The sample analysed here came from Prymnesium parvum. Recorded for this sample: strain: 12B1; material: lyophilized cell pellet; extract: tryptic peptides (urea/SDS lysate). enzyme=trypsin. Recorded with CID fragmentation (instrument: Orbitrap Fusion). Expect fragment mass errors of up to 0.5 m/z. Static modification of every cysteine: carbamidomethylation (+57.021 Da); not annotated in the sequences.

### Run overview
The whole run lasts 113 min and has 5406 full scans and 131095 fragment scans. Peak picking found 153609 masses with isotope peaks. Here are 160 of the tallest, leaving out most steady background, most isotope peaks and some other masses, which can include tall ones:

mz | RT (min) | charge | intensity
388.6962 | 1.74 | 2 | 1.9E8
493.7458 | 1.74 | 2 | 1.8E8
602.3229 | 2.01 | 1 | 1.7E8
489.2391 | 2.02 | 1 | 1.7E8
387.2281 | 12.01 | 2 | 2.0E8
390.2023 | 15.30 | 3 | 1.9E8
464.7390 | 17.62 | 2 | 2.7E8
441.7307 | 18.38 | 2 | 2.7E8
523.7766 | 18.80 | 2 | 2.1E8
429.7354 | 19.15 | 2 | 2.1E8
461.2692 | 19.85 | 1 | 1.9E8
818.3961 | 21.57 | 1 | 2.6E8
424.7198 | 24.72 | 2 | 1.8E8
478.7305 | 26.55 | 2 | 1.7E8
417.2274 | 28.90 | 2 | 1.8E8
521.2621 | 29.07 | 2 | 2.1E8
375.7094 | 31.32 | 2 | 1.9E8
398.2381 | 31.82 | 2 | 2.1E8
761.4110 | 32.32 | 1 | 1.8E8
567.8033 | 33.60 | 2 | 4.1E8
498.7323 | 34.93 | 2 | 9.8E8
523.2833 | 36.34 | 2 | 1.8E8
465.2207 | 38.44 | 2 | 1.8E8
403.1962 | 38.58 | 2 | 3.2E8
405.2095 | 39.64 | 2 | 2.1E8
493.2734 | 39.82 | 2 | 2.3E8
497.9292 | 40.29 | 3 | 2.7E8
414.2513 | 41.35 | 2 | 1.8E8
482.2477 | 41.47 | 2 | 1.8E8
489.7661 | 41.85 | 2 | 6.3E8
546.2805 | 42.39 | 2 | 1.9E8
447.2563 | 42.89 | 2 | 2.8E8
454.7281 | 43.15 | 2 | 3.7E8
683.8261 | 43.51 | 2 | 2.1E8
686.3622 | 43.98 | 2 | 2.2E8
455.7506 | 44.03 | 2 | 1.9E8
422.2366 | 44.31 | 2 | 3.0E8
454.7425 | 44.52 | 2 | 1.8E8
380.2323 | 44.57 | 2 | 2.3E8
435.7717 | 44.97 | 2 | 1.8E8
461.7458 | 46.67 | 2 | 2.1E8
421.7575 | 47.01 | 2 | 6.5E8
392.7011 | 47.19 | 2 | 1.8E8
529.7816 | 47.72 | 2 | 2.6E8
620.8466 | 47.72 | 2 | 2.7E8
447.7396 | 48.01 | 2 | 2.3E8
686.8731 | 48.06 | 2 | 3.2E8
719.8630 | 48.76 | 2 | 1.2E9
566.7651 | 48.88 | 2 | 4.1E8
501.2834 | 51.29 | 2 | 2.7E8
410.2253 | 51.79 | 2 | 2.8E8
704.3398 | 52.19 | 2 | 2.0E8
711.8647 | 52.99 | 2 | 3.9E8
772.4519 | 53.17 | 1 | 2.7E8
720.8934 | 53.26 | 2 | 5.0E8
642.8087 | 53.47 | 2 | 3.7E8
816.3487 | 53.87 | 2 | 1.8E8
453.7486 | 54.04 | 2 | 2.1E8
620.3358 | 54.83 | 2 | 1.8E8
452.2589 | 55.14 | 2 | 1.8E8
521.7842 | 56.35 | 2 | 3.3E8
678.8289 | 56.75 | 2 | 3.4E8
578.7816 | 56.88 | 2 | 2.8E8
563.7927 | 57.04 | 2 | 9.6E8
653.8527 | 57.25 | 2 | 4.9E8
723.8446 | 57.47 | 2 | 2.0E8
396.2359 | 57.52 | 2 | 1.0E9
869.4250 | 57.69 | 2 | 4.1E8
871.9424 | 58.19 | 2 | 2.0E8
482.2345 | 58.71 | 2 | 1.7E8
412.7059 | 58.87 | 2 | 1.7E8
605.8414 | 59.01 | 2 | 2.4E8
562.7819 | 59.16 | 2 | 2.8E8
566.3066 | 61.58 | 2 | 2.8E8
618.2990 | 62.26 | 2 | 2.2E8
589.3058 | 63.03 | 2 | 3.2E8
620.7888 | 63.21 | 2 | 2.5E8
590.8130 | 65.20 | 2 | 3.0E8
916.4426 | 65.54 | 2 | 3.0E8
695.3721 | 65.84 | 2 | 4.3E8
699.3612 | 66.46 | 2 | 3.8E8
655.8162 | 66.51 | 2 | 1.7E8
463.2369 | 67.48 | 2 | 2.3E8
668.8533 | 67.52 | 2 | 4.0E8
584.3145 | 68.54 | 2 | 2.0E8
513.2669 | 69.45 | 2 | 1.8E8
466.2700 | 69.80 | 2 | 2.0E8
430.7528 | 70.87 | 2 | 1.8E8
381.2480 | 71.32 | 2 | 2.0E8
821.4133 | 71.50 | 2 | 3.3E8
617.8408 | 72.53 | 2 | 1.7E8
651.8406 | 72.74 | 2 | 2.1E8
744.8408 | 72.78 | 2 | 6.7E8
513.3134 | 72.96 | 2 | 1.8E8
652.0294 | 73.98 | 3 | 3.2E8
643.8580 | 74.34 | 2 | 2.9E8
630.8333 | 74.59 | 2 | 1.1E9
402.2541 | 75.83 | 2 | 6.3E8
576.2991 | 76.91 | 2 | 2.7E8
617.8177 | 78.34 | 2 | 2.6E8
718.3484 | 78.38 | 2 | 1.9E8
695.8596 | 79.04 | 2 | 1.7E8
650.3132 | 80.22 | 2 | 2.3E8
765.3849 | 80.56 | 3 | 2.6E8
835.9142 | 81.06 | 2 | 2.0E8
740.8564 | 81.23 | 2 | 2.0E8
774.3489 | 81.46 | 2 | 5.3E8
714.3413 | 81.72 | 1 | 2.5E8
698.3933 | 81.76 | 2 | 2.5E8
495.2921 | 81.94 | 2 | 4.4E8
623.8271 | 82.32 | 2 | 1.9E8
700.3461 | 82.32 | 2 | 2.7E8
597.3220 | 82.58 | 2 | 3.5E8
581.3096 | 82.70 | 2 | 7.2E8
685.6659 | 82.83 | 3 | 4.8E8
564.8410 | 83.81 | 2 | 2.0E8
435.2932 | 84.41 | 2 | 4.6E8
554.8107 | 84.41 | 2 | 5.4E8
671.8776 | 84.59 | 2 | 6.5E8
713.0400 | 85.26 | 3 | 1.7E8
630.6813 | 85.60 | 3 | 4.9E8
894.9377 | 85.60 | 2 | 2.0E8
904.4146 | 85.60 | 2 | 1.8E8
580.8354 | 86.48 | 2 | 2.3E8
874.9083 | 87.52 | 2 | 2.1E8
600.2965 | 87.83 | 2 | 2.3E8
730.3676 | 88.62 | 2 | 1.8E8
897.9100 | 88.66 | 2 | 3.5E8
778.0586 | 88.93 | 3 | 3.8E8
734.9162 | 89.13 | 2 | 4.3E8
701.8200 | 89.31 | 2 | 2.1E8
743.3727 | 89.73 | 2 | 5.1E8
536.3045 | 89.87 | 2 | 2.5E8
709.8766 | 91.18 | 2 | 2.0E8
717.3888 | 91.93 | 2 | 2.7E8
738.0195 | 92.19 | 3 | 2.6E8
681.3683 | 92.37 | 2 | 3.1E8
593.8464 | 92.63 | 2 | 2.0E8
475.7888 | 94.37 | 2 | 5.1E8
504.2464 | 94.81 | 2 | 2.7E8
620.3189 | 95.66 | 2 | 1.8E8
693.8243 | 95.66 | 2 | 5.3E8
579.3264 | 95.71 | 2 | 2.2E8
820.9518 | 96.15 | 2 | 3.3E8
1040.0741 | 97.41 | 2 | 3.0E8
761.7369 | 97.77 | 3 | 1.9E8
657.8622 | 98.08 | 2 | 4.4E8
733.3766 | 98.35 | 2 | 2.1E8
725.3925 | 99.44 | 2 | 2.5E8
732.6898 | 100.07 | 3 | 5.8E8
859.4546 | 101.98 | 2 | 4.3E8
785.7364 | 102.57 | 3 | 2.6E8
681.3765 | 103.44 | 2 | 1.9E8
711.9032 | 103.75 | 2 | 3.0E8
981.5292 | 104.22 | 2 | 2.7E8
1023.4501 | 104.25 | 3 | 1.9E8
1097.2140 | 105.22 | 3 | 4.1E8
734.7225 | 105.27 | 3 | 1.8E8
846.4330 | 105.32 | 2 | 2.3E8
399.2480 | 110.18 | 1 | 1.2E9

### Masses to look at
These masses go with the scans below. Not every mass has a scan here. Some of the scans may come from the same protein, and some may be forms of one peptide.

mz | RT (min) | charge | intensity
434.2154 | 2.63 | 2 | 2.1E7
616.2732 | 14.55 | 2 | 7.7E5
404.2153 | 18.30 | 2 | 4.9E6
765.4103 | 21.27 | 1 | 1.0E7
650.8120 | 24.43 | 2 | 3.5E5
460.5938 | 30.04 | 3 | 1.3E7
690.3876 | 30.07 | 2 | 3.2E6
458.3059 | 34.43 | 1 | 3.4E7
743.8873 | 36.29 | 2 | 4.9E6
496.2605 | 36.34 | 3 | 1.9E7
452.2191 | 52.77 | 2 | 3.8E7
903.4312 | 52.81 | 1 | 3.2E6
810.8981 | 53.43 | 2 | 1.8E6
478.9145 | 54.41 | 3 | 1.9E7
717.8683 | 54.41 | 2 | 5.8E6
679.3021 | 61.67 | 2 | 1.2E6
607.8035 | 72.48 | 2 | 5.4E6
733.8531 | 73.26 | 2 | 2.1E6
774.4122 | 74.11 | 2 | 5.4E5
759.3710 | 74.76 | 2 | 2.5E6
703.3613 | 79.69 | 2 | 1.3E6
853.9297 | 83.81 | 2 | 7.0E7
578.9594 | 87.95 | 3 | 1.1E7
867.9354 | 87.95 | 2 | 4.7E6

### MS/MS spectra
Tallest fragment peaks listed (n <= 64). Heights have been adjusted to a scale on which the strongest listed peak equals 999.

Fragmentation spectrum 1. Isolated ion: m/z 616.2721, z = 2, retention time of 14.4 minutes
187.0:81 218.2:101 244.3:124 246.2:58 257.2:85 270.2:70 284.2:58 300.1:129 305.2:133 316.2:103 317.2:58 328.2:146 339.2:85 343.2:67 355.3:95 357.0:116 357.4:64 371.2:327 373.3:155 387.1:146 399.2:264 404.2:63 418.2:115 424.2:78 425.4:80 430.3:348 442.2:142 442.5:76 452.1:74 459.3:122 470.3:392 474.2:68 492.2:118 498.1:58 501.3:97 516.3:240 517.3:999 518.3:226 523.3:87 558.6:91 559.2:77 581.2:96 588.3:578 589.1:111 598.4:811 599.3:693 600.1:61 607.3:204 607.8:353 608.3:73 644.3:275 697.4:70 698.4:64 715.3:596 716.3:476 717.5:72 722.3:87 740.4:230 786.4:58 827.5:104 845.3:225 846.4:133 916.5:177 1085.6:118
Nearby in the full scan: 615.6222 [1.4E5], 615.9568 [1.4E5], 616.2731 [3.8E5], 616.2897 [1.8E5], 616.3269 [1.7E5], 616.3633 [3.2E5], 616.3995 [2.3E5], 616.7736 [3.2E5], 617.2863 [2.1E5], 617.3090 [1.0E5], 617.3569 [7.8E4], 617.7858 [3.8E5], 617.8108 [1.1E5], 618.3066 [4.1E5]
What each peak is: y2 +AK (218.2), y3 +S (305.2), y5 +PD (517.3), y6 +A (588.3), y8 +EQ (845.3), y9 +A (916.5), y10++ +E (523.3), b2 +AD (187.0), b3 +E (316.2), b4 +A (387.1), b5 +E (516.3), b6 +Q (644.3), b7 +A (715.3), b11 (1085.6), b5-H2O (498.1), b7-H2O (697.4), parent-H2O++ (607.3), y5 isotope (518.3), y8 isotope (846.4)
What it could be: {"ADEAEQAPDSAK": "near certain, 99%"}

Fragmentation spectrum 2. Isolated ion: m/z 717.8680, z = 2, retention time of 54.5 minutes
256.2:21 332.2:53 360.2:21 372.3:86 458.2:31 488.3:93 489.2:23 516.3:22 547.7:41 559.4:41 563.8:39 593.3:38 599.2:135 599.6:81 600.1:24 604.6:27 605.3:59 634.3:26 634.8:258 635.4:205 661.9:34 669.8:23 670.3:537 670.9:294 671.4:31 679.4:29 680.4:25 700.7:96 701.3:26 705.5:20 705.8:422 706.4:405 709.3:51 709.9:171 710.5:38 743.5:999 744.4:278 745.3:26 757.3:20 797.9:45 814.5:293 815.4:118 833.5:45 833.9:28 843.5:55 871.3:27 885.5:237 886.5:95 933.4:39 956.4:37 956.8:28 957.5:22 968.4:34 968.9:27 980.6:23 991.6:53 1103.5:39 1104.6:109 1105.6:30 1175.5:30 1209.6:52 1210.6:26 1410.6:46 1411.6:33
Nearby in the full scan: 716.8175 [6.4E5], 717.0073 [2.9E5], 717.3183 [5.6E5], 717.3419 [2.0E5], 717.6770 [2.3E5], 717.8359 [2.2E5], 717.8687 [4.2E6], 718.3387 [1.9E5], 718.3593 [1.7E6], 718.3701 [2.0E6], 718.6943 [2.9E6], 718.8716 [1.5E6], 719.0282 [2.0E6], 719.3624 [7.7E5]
What each peak is: y3 +ANK (332.2), y5 +AI (516.3), y6 +Y (679.4), b5 (593.3), b9 (1103.5)
What it could be: {"LIDNHYYAIANK": "very likely, 90%"}

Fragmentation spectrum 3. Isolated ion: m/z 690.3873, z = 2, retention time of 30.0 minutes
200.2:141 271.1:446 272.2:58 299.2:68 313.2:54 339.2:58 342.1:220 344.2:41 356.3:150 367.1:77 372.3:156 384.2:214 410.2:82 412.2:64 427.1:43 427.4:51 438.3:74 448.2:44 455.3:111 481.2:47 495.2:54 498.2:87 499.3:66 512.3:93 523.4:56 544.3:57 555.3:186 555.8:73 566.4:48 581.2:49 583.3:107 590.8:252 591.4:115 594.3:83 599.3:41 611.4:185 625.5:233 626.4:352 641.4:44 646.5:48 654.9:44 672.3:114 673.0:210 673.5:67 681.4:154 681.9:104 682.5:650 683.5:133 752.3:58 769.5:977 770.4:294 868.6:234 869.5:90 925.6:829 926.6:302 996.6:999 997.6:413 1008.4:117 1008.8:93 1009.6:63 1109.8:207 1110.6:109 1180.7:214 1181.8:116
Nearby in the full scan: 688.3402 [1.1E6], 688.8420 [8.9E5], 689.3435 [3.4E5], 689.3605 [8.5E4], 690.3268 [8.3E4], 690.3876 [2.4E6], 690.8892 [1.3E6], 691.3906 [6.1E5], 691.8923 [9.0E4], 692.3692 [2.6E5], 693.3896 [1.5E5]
What each peak is: y4 (372.3), y6 +PR (625.5), y7 +G (682.5), y8 +S (769.5), y9 +V (868.6), y10 +G (925.6), y11 +A (996.6), y12 +I (1109.8), y12++ (555.3), y13 +A (1180.7), y13++ (590.8), y14++ +Q (654.9), b2 +AQ (200.2), b3 +A (271.1), b4 +I (384.2), b5 +A (455.3), b6 +G (512.3), b7 +V (611.4), b4-NH3 (367.1), b5-NH3 (438.3), b6-NH3 (495.2), b7-NH3 (594.3), a4 (356.3), a5 (427.4), y7 isotope (683.5), y8 isotope (770.4), y9 isotope (869.5), y10 isotope (926.6), y11 isotope (997.6), y12 isotope (1110.6), y13 isotope (1181.8)
What it could be: {"AQAIAGVSGPRPAGK": "near certain, 99%"}

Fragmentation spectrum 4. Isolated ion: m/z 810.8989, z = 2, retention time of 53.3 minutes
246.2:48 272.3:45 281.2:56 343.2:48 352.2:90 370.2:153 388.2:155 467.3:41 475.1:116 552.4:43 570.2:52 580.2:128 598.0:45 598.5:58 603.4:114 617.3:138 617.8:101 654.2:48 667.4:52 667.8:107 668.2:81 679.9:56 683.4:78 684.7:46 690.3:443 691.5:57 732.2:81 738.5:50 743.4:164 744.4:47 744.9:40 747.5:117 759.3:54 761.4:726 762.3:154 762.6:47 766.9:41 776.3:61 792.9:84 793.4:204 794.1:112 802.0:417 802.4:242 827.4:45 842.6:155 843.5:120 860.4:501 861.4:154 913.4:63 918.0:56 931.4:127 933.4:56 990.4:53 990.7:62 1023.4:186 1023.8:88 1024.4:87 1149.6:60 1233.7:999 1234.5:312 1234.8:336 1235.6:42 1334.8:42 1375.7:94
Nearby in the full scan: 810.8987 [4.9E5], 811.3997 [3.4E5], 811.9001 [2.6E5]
What each peak is: y2 +AR (246.2), y4 +ND (475.1), y5 +Q (603.4), y6 +S (690.3), y8 +VA (860.4), y9 +Y (1023.4), y11 +PL (1233.7), y11++ (617.3), y12 +T (1334.8), y12++ (667.8), y14++ +GA (732.2), b5 (388.2), b7 +PL (598.5), b10 +YVA (931.4), b14 (1375.7), y3-H2O (343.2), b5-H2O (370.2), b6-H2O (467.3), b7-H2O (580.2), b10-H2O (913.4), b8-H2O or y7-H2O (743.4), y7 or b8 (761.4), parent-H2O++ (802.0), y8 isotope (861.4), y11 isotope (1234.5)
What it could be: {"ASGATPLYVASQNDAR": "near certain, 99%"}

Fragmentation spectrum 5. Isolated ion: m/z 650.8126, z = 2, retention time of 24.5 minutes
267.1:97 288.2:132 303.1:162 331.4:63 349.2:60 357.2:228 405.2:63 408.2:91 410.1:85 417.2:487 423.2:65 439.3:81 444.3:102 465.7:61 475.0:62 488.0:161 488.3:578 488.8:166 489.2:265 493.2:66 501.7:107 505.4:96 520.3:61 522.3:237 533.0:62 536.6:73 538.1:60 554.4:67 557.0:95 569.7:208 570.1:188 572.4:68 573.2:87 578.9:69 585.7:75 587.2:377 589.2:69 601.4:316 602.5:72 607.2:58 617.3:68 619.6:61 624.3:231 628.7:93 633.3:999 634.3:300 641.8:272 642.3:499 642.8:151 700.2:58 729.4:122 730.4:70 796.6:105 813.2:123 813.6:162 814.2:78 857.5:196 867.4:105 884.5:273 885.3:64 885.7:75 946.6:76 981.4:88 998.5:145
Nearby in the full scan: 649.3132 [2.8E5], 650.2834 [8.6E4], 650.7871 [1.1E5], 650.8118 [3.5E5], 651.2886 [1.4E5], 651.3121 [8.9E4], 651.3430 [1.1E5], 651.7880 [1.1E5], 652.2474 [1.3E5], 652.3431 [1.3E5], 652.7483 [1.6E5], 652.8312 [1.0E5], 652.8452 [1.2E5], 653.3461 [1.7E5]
What each peak is: y2 +QR (303.1), y3 +N (417.2), y4 +A (488.3), y5 +L (601.4), y6 +Q (729.4), y7 +Q (857.5), b4 (444.3), b5 +Q (572.4), b6 +Q (700.2), b8 +LA (884.5), b9 +N (998.5), b5-H2O (554.4), b8-NH3 (867.4), b9-NH3 (981.4), a3 (288.2), parent-H2O++ (642.3), y5 isotope (602.5), y6 isotope (730.4), b8 isotope (885.3)
What it could be: {"ADEQQQLANQR": "near certain, 99%"}

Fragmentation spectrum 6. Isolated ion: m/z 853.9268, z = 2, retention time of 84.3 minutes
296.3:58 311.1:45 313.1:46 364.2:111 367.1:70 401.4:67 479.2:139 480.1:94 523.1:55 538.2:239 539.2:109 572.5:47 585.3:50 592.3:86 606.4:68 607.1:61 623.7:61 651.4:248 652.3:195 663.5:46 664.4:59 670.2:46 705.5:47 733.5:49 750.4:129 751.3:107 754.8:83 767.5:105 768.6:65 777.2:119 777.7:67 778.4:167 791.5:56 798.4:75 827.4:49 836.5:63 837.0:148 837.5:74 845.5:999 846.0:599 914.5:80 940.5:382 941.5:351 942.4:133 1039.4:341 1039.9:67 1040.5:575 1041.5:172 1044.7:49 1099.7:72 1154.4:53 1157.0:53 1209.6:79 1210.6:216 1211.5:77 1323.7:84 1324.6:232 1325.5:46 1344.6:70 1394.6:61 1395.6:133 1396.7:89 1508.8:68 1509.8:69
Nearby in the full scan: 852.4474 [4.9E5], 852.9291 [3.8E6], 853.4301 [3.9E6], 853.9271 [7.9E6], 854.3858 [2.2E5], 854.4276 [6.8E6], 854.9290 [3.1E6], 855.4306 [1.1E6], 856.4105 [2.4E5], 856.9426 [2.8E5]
What each peak is: y3 +GCK (364.2), y4 +D (479.2), y5 +I (592.3), y7 +NA (777.2), y8 +Y (940.5), y9 +V (1039.4), y11 +GI (1209.6), y12 +N (1323.7), y13 +A (1394.6), y14++ +L (754.8), b3 +QAL (313.1), b8 (767.5), b3-NH3 (296.3), b4-NH3 (367.1), b6-NH3 (538.2), b7-NH3 (651.4), b8-NH3 (750.4), b12-H2O (1210.6), b6-NH3 isotope (539.2), b8 isotope (768.6), b12-H2O isotope (1211.5)
What it could be: {"QALANGIVYNAIDGCK": "near certain, 99%"}

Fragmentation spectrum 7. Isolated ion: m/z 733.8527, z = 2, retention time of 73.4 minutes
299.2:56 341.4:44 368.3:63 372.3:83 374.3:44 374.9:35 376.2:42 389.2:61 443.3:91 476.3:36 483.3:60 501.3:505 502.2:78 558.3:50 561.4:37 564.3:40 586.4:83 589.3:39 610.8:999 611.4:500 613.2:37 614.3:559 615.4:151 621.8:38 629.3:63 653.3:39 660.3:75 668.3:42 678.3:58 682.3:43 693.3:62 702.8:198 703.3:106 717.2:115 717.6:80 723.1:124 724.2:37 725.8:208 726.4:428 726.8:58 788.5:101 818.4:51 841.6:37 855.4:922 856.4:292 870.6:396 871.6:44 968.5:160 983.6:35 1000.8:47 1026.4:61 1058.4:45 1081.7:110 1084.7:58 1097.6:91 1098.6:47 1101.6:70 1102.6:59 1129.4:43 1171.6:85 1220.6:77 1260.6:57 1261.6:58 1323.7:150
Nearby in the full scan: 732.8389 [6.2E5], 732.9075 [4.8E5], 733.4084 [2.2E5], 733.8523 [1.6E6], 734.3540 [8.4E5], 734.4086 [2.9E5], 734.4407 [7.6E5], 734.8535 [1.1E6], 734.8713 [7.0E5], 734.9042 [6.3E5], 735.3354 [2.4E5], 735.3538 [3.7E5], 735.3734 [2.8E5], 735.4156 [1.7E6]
What each peak is: y3 +YYR (501.3), y4 +L (614.3), y10++ (678.3), b9 (1129.4), y8-NH3 (1081.7), a9 (1101.6), parent-NH3++ (725.8), y3 isotope (502.2), y4 isotope (615.4)
What it could be: {"[Gln->pyro-Glu]-QPCNIEKLYYR": "likely, 70%"}

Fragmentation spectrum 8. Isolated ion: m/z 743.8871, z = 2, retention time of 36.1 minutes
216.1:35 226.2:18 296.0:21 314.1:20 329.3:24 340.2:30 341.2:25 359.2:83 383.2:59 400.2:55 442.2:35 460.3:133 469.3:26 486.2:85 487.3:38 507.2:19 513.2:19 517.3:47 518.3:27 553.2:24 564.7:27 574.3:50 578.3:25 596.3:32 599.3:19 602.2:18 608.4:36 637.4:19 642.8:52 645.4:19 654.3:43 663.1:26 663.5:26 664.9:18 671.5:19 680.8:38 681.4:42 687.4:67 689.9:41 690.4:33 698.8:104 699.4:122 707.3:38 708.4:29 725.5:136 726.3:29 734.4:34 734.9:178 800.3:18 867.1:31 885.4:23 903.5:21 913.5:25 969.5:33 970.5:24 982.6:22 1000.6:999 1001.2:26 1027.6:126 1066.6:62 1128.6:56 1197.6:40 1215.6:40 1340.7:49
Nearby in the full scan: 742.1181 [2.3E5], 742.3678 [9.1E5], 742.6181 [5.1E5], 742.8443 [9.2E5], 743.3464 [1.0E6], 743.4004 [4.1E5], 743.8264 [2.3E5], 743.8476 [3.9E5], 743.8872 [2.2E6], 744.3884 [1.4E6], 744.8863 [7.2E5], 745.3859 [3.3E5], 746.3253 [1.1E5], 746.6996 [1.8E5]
What each peak is: y4 (460.3), y5 +N (574.3), y6 +L (687.4), y8 +SE (903.5), y9 +P (1000.6), y10 +K (1128.6), y11 +S (1215.6), y11++ (608.4), b4 (359.2), b5 +K (487.3), b7 +PS (671.5), b8 +E (800.3), b9 +L (913.5), b10 +N (1027.6), b13 +PSE (1340.7), y4-H2O (442.2), y8-H2O (885.4), y9-H2O (982.6), y11-H2O (1197.6), y13-H2O++ (699.4), b5-H2O (469.3), b7-NH3 (654.3), parent-H2O++ (734.9)
What it could be: {"ASLSKPSELNPSEK": "near certain, 99%"}

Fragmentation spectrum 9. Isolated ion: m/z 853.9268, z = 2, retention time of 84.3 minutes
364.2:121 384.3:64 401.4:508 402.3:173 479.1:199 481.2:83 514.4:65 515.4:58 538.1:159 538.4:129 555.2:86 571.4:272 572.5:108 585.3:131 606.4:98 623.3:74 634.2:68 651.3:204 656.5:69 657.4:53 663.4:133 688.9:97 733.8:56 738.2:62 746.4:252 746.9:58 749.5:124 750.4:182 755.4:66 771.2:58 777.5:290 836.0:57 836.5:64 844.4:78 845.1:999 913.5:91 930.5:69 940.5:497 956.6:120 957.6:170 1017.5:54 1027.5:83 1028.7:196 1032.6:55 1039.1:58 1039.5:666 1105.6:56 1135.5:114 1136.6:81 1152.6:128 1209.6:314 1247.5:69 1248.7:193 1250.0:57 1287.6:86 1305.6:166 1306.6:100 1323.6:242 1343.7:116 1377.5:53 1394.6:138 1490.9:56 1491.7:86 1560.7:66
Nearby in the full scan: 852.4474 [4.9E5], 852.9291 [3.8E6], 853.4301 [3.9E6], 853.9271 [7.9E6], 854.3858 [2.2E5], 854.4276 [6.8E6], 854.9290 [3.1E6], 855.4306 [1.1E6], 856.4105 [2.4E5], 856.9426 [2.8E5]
Same precursor as scan 6 and at about the same time. Shared peaks include that scan's y3, y4, y7, y8, y9, y11, y12 and y13.
What each peak is: y3 +GCK (364.2), y4 +D (479.1), y6 +AI (663.4), y7 +N (777.5), y8 +Y (940.5), y9 +V (1039.5), y10 +I (1152.6), y11 +G (1209.6), y12 +N (1323.6), y13 +A (1394.6), b4 (384.3), b6 +NG (555.2), b9 +IVY (930.5), b13 (1343.7), b15 +GC (1560.7), y10-NH3 (1135.5), y12-H2O (1305.6), y13-H2O++ (688.9), y14-NH3 (1490.9), b5-NH3 (481.2), b6-NH3 (538.4), b7-NH3 (651.3), b8-H2O (749.5), b8-NH3 (750.4), b9-NH3 (913.5), b10-NH3 (1027.5), parent-H2O++ (845.1), y10-NH3 isotope (1136.6), y12-H2O isotope (1306.6)
What it could be: {"QALANGIVYNAIDGCK": "near certain, 99%"}

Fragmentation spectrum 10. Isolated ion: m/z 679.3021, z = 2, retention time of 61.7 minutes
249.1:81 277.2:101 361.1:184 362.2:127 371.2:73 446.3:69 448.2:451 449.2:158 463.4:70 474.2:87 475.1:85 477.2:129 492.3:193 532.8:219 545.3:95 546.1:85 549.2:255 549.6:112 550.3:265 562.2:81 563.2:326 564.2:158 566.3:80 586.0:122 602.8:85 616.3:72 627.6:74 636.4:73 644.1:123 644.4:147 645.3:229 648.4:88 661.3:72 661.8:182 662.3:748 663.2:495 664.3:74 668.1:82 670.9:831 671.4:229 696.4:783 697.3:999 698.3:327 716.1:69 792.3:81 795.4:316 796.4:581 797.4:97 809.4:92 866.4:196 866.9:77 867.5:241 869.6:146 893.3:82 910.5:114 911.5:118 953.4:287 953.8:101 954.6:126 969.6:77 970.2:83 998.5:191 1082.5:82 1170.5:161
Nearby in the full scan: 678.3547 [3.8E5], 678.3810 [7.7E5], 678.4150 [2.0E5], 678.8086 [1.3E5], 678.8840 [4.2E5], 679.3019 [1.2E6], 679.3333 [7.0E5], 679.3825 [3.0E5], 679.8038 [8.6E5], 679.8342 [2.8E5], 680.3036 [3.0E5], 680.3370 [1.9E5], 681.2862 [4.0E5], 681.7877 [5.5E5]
What each peak is: y4 (448.2), y5 +T (549.2), y6 +F (696.4), y7 +V (795.4), y8 +A (866.4), b5 (492.3), b6 +A (563.2), b7 +V (662.3), b8 +F (809.4), b9 +T (910.5), b5-H2O (474.2), b6-H2O (545.3), b7-H2O (644.4), b4 or y3 (361.1), y4 isotope (449.2), b6 isotope (564.2)
What it could be: {"TSGDMAVFTSGER": "near certain, 99%"}

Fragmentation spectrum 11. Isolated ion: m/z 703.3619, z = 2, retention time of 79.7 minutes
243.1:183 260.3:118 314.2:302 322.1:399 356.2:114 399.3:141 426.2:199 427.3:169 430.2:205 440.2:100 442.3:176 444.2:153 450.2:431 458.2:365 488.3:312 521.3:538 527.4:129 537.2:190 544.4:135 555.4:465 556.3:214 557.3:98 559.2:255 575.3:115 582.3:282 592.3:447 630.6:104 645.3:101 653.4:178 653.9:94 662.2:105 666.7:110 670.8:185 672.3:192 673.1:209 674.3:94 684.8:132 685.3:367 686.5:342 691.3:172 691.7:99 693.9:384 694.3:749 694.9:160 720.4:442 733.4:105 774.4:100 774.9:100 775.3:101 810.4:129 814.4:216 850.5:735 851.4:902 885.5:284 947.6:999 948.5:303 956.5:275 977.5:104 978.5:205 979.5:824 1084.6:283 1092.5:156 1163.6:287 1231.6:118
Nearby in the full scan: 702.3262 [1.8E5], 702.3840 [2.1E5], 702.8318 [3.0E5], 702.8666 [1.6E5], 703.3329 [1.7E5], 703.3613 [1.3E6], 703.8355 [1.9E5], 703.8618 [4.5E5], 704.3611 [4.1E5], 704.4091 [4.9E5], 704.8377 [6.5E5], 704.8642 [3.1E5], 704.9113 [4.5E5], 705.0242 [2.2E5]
What each peak is: y2 +FR (322.1), y3 +Q (450.2), y4 +A (521.3), y5 +A (592.3), y6 +Q (720.4), y7 +M (851.4), y7++ (426.2), y8 +Q (979.5), y9 +L (1092.5), y10 +A (1163.6), y10++ (582.3), b2 +IE (243.1), b3 +A (314.2), b4 +L (427.3), b5 +Q (555.4), b7 +MQ (814.4), b8 +A (885.5), b9 +A (956.5), b10 +Q (1084.6), b11 +F (1231.6), y5-NH3 (575.3), a4 (399.3), a5 (527.4), parent-H2O++ (694.3), b5 isotope (556.3)
What it could be: {"IEALQMQAAQFR": "near certain, 99%"}

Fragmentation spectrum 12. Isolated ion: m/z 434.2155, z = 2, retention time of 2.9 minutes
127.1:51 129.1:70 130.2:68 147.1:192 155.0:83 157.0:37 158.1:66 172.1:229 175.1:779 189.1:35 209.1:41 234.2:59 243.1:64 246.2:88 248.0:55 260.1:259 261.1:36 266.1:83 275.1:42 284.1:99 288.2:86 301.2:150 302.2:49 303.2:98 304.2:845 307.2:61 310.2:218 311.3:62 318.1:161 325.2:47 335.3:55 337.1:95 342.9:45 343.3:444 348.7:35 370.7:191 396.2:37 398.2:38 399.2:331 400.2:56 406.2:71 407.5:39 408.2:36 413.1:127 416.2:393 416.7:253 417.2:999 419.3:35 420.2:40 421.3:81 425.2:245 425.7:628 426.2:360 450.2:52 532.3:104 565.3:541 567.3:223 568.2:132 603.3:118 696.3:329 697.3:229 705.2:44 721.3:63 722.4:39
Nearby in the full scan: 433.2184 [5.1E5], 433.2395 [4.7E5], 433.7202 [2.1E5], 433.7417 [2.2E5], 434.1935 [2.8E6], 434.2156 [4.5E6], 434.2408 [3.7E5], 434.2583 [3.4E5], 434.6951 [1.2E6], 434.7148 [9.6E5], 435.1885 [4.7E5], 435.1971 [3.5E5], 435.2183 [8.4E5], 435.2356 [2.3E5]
What each peak is: -
What it could be: none found

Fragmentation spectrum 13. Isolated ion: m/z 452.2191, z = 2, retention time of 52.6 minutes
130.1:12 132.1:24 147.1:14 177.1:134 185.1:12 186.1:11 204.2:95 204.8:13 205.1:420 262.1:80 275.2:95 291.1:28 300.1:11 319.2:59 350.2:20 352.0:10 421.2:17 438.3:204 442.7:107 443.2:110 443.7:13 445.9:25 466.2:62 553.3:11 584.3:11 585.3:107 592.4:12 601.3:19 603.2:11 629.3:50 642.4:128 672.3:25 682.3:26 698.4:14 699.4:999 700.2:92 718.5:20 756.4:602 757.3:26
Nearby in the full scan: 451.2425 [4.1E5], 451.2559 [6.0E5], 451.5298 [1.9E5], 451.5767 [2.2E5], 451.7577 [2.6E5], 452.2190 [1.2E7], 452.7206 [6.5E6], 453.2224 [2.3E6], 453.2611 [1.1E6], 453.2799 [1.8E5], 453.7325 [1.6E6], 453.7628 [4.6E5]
What each peak is: y1 +K (147.1), y2 +G (204.2), y3 +A (275.2), y4 +Y (438.3), y5 +F (585.3), y6 +G (642.4), y7 +G (699.4), y7++ (350.2), y8 +G (756.4), b2 +FG (205.1), b3 +G (262.1), b4 +G (319.2), b5 +F (466.2), b6 +Y (629.3), b8 +AG (757.3), a2 (177.1), a4 (291.1), a7 (672.3), parent-H2O++ (443.2), y7 isotope (700.2)
What it could be: {"FGGGFYAGK": "near certain, 99%"}

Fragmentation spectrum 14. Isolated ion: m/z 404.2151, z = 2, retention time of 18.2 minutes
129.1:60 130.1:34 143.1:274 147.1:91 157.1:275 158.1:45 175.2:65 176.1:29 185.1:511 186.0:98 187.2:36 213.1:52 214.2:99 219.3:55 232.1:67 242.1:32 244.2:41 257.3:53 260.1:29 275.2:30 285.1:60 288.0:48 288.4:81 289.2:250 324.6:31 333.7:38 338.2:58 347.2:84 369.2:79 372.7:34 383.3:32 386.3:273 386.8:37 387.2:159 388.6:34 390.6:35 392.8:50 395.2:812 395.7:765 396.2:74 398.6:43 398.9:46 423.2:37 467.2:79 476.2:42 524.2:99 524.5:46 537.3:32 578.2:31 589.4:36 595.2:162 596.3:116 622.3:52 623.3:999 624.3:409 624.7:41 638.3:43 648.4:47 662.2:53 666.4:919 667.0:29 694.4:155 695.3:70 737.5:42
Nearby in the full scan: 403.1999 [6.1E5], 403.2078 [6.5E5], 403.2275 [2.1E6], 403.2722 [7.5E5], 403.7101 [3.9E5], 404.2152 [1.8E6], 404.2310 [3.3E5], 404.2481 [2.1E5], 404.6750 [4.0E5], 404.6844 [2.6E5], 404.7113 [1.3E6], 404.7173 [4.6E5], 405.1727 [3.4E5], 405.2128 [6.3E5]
What each peak is: -
What it could be: no reliable match

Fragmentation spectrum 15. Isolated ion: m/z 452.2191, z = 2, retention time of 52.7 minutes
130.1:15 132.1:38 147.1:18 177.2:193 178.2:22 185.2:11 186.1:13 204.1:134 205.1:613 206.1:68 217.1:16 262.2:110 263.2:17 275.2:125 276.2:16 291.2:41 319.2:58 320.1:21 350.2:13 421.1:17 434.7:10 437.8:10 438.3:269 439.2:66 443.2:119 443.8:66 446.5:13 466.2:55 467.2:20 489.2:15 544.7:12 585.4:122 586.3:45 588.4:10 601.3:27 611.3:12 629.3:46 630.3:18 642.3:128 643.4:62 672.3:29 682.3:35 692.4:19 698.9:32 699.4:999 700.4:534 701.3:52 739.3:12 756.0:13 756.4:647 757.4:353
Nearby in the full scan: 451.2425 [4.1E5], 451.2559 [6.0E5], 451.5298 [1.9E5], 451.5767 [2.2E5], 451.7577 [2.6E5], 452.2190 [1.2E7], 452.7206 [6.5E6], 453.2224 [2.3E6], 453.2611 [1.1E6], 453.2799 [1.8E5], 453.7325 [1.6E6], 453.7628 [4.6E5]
The same precursor as scan 13 and at about the same time. Recurring here: that scan's b6, y2, y3, y4, y5, y6, y7 and y8.
What each peak is: y2 +GK (204.1), y3 +A (275.2), y4 +Y (438.3), y5 +F (585.4), y6 +G (642.3), y7 +G (699.4), y8 +G (756.4), b2 +FG (205.1), b3 +G (262.2), b4 +G (319.2), b5 +F (466.2), b6 +Y (629.3), a2 (177.2), a4 (291.2), a6 (601.3), a7 (672.3), parent-H2O++ (443.2), y4 isotope (439.2), b5 isotope (467.2), y5 isotope (586.3), b6 isotope (630.3), y6 isotope (643.4)
What it could be: {"FGGGFYAGK": "near certain, 99%"}

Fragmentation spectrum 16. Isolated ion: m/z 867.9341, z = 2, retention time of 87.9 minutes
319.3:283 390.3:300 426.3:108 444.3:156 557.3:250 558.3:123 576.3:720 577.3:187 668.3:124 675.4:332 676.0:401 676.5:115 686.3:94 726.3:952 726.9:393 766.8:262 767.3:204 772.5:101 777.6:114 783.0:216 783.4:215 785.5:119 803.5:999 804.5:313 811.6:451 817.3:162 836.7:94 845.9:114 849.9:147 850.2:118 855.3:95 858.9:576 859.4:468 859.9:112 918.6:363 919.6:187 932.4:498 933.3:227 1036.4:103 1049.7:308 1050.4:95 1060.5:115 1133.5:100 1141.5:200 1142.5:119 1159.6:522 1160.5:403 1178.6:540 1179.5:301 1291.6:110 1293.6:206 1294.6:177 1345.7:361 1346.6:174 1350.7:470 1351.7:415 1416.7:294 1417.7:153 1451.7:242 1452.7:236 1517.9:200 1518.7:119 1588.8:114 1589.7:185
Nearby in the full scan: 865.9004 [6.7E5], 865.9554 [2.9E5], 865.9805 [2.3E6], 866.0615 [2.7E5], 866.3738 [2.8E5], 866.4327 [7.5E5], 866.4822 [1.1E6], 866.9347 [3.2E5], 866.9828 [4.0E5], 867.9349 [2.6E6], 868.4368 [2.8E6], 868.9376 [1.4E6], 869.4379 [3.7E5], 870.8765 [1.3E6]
What each peak is: y3 +TAK (319.3), y4 +A (390.3), y5 +W (576.3), y6 +V (675.4), y7 +K (803.5), y8 +D (918.6), y9 +M (1049.7), y10 +E (1178.6), y11 +D (1293.6), y12 +G (1350.7), y12++ (676.0), y13 +T (1451.7), y13++ (726.3), y14++ +I (783.0), y15++ +G (811.6), b6 (557.3), b7 +E (686.3), b8 +M (817.3), b9 +D (932.4), b10 +K (1060.5), b11 +V (1159.6), b12 +W (1345.7), b13 +A (1416.7), b14 +T (1517.9), b15 +A (1588.8), y7-H2O (785.5), b7-H2O (668.3), b11-H2O (1141.5), parent-H2O++ (858.9), b6 isotope (558.3), y5 isotope (577.3), y7 isotope (804.5), y8 isotope (919.6), b9 isotope (933.3), b11-H2O isotope (1142.5), b11 isotope (1160.5), y10 isotope (1179.5), y11 isotope (1294.6), b12 isotope (1346.6), y12 isotope (1351.7), b13 isotope (1417.7), y13 isotope (1452.7), b14 isotope (1518.7)
What it could be: {"LGITGDEMDKVWATAK": "near certain, 99%"}

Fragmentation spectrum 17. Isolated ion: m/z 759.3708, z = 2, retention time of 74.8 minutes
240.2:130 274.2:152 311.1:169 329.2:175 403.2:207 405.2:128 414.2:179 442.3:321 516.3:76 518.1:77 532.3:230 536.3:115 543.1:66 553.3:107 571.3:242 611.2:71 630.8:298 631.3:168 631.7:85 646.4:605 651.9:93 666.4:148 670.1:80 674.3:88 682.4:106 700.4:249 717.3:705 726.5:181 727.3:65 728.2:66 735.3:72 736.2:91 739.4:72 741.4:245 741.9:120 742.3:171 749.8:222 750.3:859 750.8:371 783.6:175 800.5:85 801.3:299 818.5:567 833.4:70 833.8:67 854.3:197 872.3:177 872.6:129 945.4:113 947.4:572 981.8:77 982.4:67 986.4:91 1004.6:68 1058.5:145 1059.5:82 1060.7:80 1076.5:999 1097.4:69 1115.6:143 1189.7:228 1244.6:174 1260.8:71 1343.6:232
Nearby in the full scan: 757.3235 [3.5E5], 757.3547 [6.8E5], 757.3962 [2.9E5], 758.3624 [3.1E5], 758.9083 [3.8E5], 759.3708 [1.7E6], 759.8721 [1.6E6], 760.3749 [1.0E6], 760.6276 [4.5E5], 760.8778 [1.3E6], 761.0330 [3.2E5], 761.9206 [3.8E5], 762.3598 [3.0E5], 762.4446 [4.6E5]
What each peak is: y2 +VR (274.2), y3 +E (403.2), y4 +E (532.3), y5 +N (646.4), y6 +A (717.3), y7 +T (818.5), y8 +E (947.4), y9 +E (1076.5), y10 +I (1189.7), y11 +A (1260.8), y11++ (630.8), y12++ +S (674.3), b4 (329.2), b5 +I (442.3), b6 +E (571.3), b7 +E (700.4), b8 +T (801.3), b9 +A (872.3), b10 +N (986.4), b11 +E (1115.6), b12 +E (1244.6), b13 +V (1343.6), y9-H2O (1058.5), b3-H2O (240.2), b4-H2O (311.1), b6-H2O (553.3), b7-H2O (682.4), b9-H2O (854.3), b11-H2O (1097.4), a5 (414.2), parent-H2O++ (750.3), y9-H2O isotope (1059.5)
What it could be: {"GLSAIEETANEEVR": "near certain, 99%"}

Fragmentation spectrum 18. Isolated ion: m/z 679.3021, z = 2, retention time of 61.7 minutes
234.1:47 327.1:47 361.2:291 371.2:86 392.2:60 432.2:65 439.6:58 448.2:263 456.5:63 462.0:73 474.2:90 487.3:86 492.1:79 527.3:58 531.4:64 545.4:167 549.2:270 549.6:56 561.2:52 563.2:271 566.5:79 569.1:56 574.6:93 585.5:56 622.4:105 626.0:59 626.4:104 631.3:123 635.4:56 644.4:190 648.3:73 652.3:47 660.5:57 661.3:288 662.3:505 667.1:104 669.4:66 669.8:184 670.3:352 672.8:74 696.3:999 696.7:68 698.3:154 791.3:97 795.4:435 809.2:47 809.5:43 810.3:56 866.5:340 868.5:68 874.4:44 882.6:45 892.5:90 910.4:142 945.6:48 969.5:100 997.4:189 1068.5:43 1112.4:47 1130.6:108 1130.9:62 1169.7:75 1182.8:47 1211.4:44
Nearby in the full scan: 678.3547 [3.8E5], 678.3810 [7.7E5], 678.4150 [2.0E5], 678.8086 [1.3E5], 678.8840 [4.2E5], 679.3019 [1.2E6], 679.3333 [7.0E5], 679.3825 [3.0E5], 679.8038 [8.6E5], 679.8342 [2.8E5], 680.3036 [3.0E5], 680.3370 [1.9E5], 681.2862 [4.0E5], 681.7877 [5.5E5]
The same precursor as scan 10 and at about the same time. Shared peaks include that scan's b7, b8, b9, y4, y5, y6, y7 and y8.
What each peak is: y4 (448.2), y5 +T (549.2), y6 +F (696.3), y7 +V (795.4), y8 +A (866.5), y10 +DM (1112.4), b5 (492.1), b6 +A (563.2), b7 +V (662.3), b8 +F (809.2), b9 +T (910.4), b5-H2O (474.2), b8-H2O (791.3), b4 or y3 (361.2), y9 or b10 (997.4), parent-H2O++ (670.3)
What it could be: {"TSGDMAVFTSGER": "near certain, 99%"}

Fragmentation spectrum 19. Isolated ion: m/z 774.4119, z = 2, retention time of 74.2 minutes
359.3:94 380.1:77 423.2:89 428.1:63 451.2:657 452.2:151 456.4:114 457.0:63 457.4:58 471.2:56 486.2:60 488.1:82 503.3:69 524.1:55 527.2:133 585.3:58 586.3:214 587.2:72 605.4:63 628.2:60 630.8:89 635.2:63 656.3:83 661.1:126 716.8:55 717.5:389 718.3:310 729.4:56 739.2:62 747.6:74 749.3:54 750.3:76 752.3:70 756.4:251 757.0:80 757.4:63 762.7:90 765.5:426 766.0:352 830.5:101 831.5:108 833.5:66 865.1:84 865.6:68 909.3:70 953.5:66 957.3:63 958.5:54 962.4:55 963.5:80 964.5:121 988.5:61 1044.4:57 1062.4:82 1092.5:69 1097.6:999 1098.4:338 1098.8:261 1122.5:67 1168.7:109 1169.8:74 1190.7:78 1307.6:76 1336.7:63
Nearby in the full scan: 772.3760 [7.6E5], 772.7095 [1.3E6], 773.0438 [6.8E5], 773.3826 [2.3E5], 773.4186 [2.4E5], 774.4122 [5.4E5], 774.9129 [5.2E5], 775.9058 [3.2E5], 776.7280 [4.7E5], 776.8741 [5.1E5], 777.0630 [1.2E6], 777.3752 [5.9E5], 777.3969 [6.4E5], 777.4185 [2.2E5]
What each peak is: y6 (586.3), y8 +LM (830.5), y11 +PGI (1097.6), y12 +A (1168.7), y14 +PA (1336.7), b5 (380.1), b6 +A (451.2), b8 +PG (605.4), b10 +IL (831.5), b11 +M (962.4), y5-H2O (471.2), a6 (423.2), y7 or y15++ (717.5), parent-H2O++ (765.5), b6 isotope (452.2), y12 isotope (1169.8)
What it could be: {"GGPPAAPGILMPASSPK": "very likely, 90%"}

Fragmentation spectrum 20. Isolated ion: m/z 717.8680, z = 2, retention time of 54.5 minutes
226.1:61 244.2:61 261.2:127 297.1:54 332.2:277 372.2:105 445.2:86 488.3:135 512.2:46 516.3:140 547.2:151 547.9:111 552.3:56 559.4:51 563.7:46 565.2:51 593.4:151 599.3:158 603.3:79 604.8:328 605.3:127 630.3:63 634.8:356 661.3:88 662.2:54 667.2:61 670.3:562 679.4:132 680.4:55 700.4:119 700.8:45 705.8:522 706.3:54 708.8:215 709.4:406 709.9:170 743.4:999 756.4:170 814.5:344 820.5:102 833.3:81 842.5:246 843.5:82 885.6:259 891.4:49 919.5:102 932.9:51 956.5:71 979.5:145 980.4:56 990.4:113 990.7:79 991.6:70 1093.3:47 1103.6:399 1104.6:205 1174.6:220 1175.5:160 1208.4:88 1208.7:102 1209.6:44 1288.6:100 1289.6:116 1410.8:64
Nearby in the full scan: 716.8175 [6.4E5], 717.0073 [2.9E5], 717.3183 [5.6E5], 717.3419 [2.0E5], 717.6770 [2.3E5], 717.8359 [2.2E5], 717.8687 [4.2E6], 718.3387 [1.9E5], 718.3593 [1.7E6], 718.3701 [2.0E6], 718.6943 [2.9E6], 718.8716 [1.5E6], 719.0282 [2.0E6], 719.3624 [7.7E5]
The same precursor as scan 2 and at about the same time. Recurring here: that scan's b5, b9, y3, y5 and y6.
What each peak is: y2 +NK (261.2), y3 +A (332.2), y4 +I (445.2), y5 +A (516.3), y6 +Y (679.4), y7 +Y (842.5), y8 +H (979.5), y9++ +N (547.2), y10 +D (1208.7), y10++ (604.8), b5 (593.4), b6 +Y (756.4), b7 +Y (919.5), b8 +A (990.4), b9 +I (1103.6), b9++ (552.3), b10 +A (1174.6), b11 +N (1288.6), y2-NH3 (244.2), a5 (565.2), a7 (891.4), y11++ or y6-H2O (661.3), parent-H2O++ (709.4), y6 isotope (680.4), y7 isotope (843.5), y8 isotope (980.4), b9 isotope (1104.6), b10 isotope (1175.5), y10 isotope (1209.6)
What it could be: {"LIDNHYYAIANK": "near certain, 99%"}

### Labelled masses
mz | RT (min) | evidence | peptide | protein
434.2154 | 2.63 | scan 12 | unlabelled | -
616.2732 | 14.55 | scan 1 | ADEAEQAPDSAK | Eukaryotic translation initiation factor 3 30 kDa subunit (A0AB34K3L3)
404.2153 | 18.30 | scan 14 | unlabelled | -
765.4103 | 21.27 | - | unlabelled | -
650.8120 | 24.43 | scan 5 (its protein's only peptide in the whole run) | ADEQQQLANQR | Mediator complex subunit 15 KIX domain-containing protein (A0AB34IXI8) (rests on one peptide)
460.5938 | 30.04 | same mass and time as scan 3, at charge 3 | AQAIAGVSGPRPAGK | Nucleoside-diphosphate kinase (A0AB34IGK2)
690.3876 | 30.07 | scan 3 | AQAIAGVSGPRPAGK | Nucleoside-diphosphate kinase (A0AB34IGK2)
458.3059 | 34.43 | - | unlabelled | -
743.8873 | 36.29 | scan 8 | ASLSKPSELNPSEK | Nucleoside-diphosphate kinase (A0AB34IGK2)
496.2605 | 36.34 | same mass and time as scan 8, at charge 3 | ASLSKPSELNPSEK | Nucleoside-diphosphate kinase (A0AB34IGK2)
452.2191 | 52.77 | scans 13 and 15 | FGGGFYAGK | Nucleoside-diphosphate kinase (A0AB34IGK2)
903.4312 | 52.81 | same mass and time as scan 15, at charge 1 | FGGGFYAGK | Nucleoside-diphosphate kinase (A0AB34IGK2)
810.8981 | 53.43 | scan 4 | ASGATPLYVASQNDAR | Protein kinase domain-containing protein (A0AB34K454)
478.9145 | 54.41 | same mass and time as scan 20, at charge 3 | LIDNHYYAIANK | Nucleoside-diphosphate kinase (A0AB34IGK2)
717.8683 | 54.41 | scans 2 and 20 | LIDNHYYAIANK | Nucleoside-diphosphate kinase (A0AB34IGK2)
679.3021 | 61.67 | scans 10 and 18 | TSGDMAVFTSGER | Nucleoside-diphosphate kinase (A0AB34IGK2)
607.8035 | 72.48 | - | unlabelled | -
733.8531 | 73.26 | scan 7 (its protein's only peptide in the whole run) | [Gln->pyro-Glu]-QPCNIEKLYYR (uncertain) | Uncharacterized protein (A0AB34JJX2), if the peptide is right (rests on one peptide)
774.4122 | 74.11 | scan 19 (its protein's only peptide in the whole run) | GGPPAAPGILMPASSPK | FH2 domain-containing protein (A0AB34JRL8) (rests on one peptide)
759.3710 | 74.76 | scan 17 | GLSAIEETANEEVR | Protein kinase domain-containing protein (A0AB34K454)
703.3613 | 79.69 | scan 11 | IEALQMQAAQFR | Protein kinase domain-containing protein (A0AB34K454)
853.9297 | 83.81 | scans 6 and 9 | QALANGIVYNAIDGCK | Nucleoside-diphosphate kinase (A0AB34IGK2)
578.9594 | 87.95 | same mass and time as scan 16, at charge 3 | LGITGDEMDKVWATAK | Nucleoside-diphosphate kinase (A0AB34IGK2)
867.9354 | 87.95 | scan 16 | LGITGDEMDKVWATAK | Nucleoside-diphosphate kinase (A0AB34IGK2)

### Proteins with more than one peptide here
- Scans 2, 3, 6, 8, 9, 10, 13, 15, 16, 18 and 20: 7 peptides of Nucleoside-diphosphate kinase (AB1Y20_013853, A0AB34IGK2). These scans cover residues 222-236, 283-308, 323-338, 340-355, 363-371 and 387-399 of its 413 residues.
- Scans 4, 11 and 17: 3 peptides of Protein kinase domain-containing protein (AB1Y20_015849, A0AB34K454). These scans cover residues 119-134, 281-292 and 528-541 of its 1267 residues.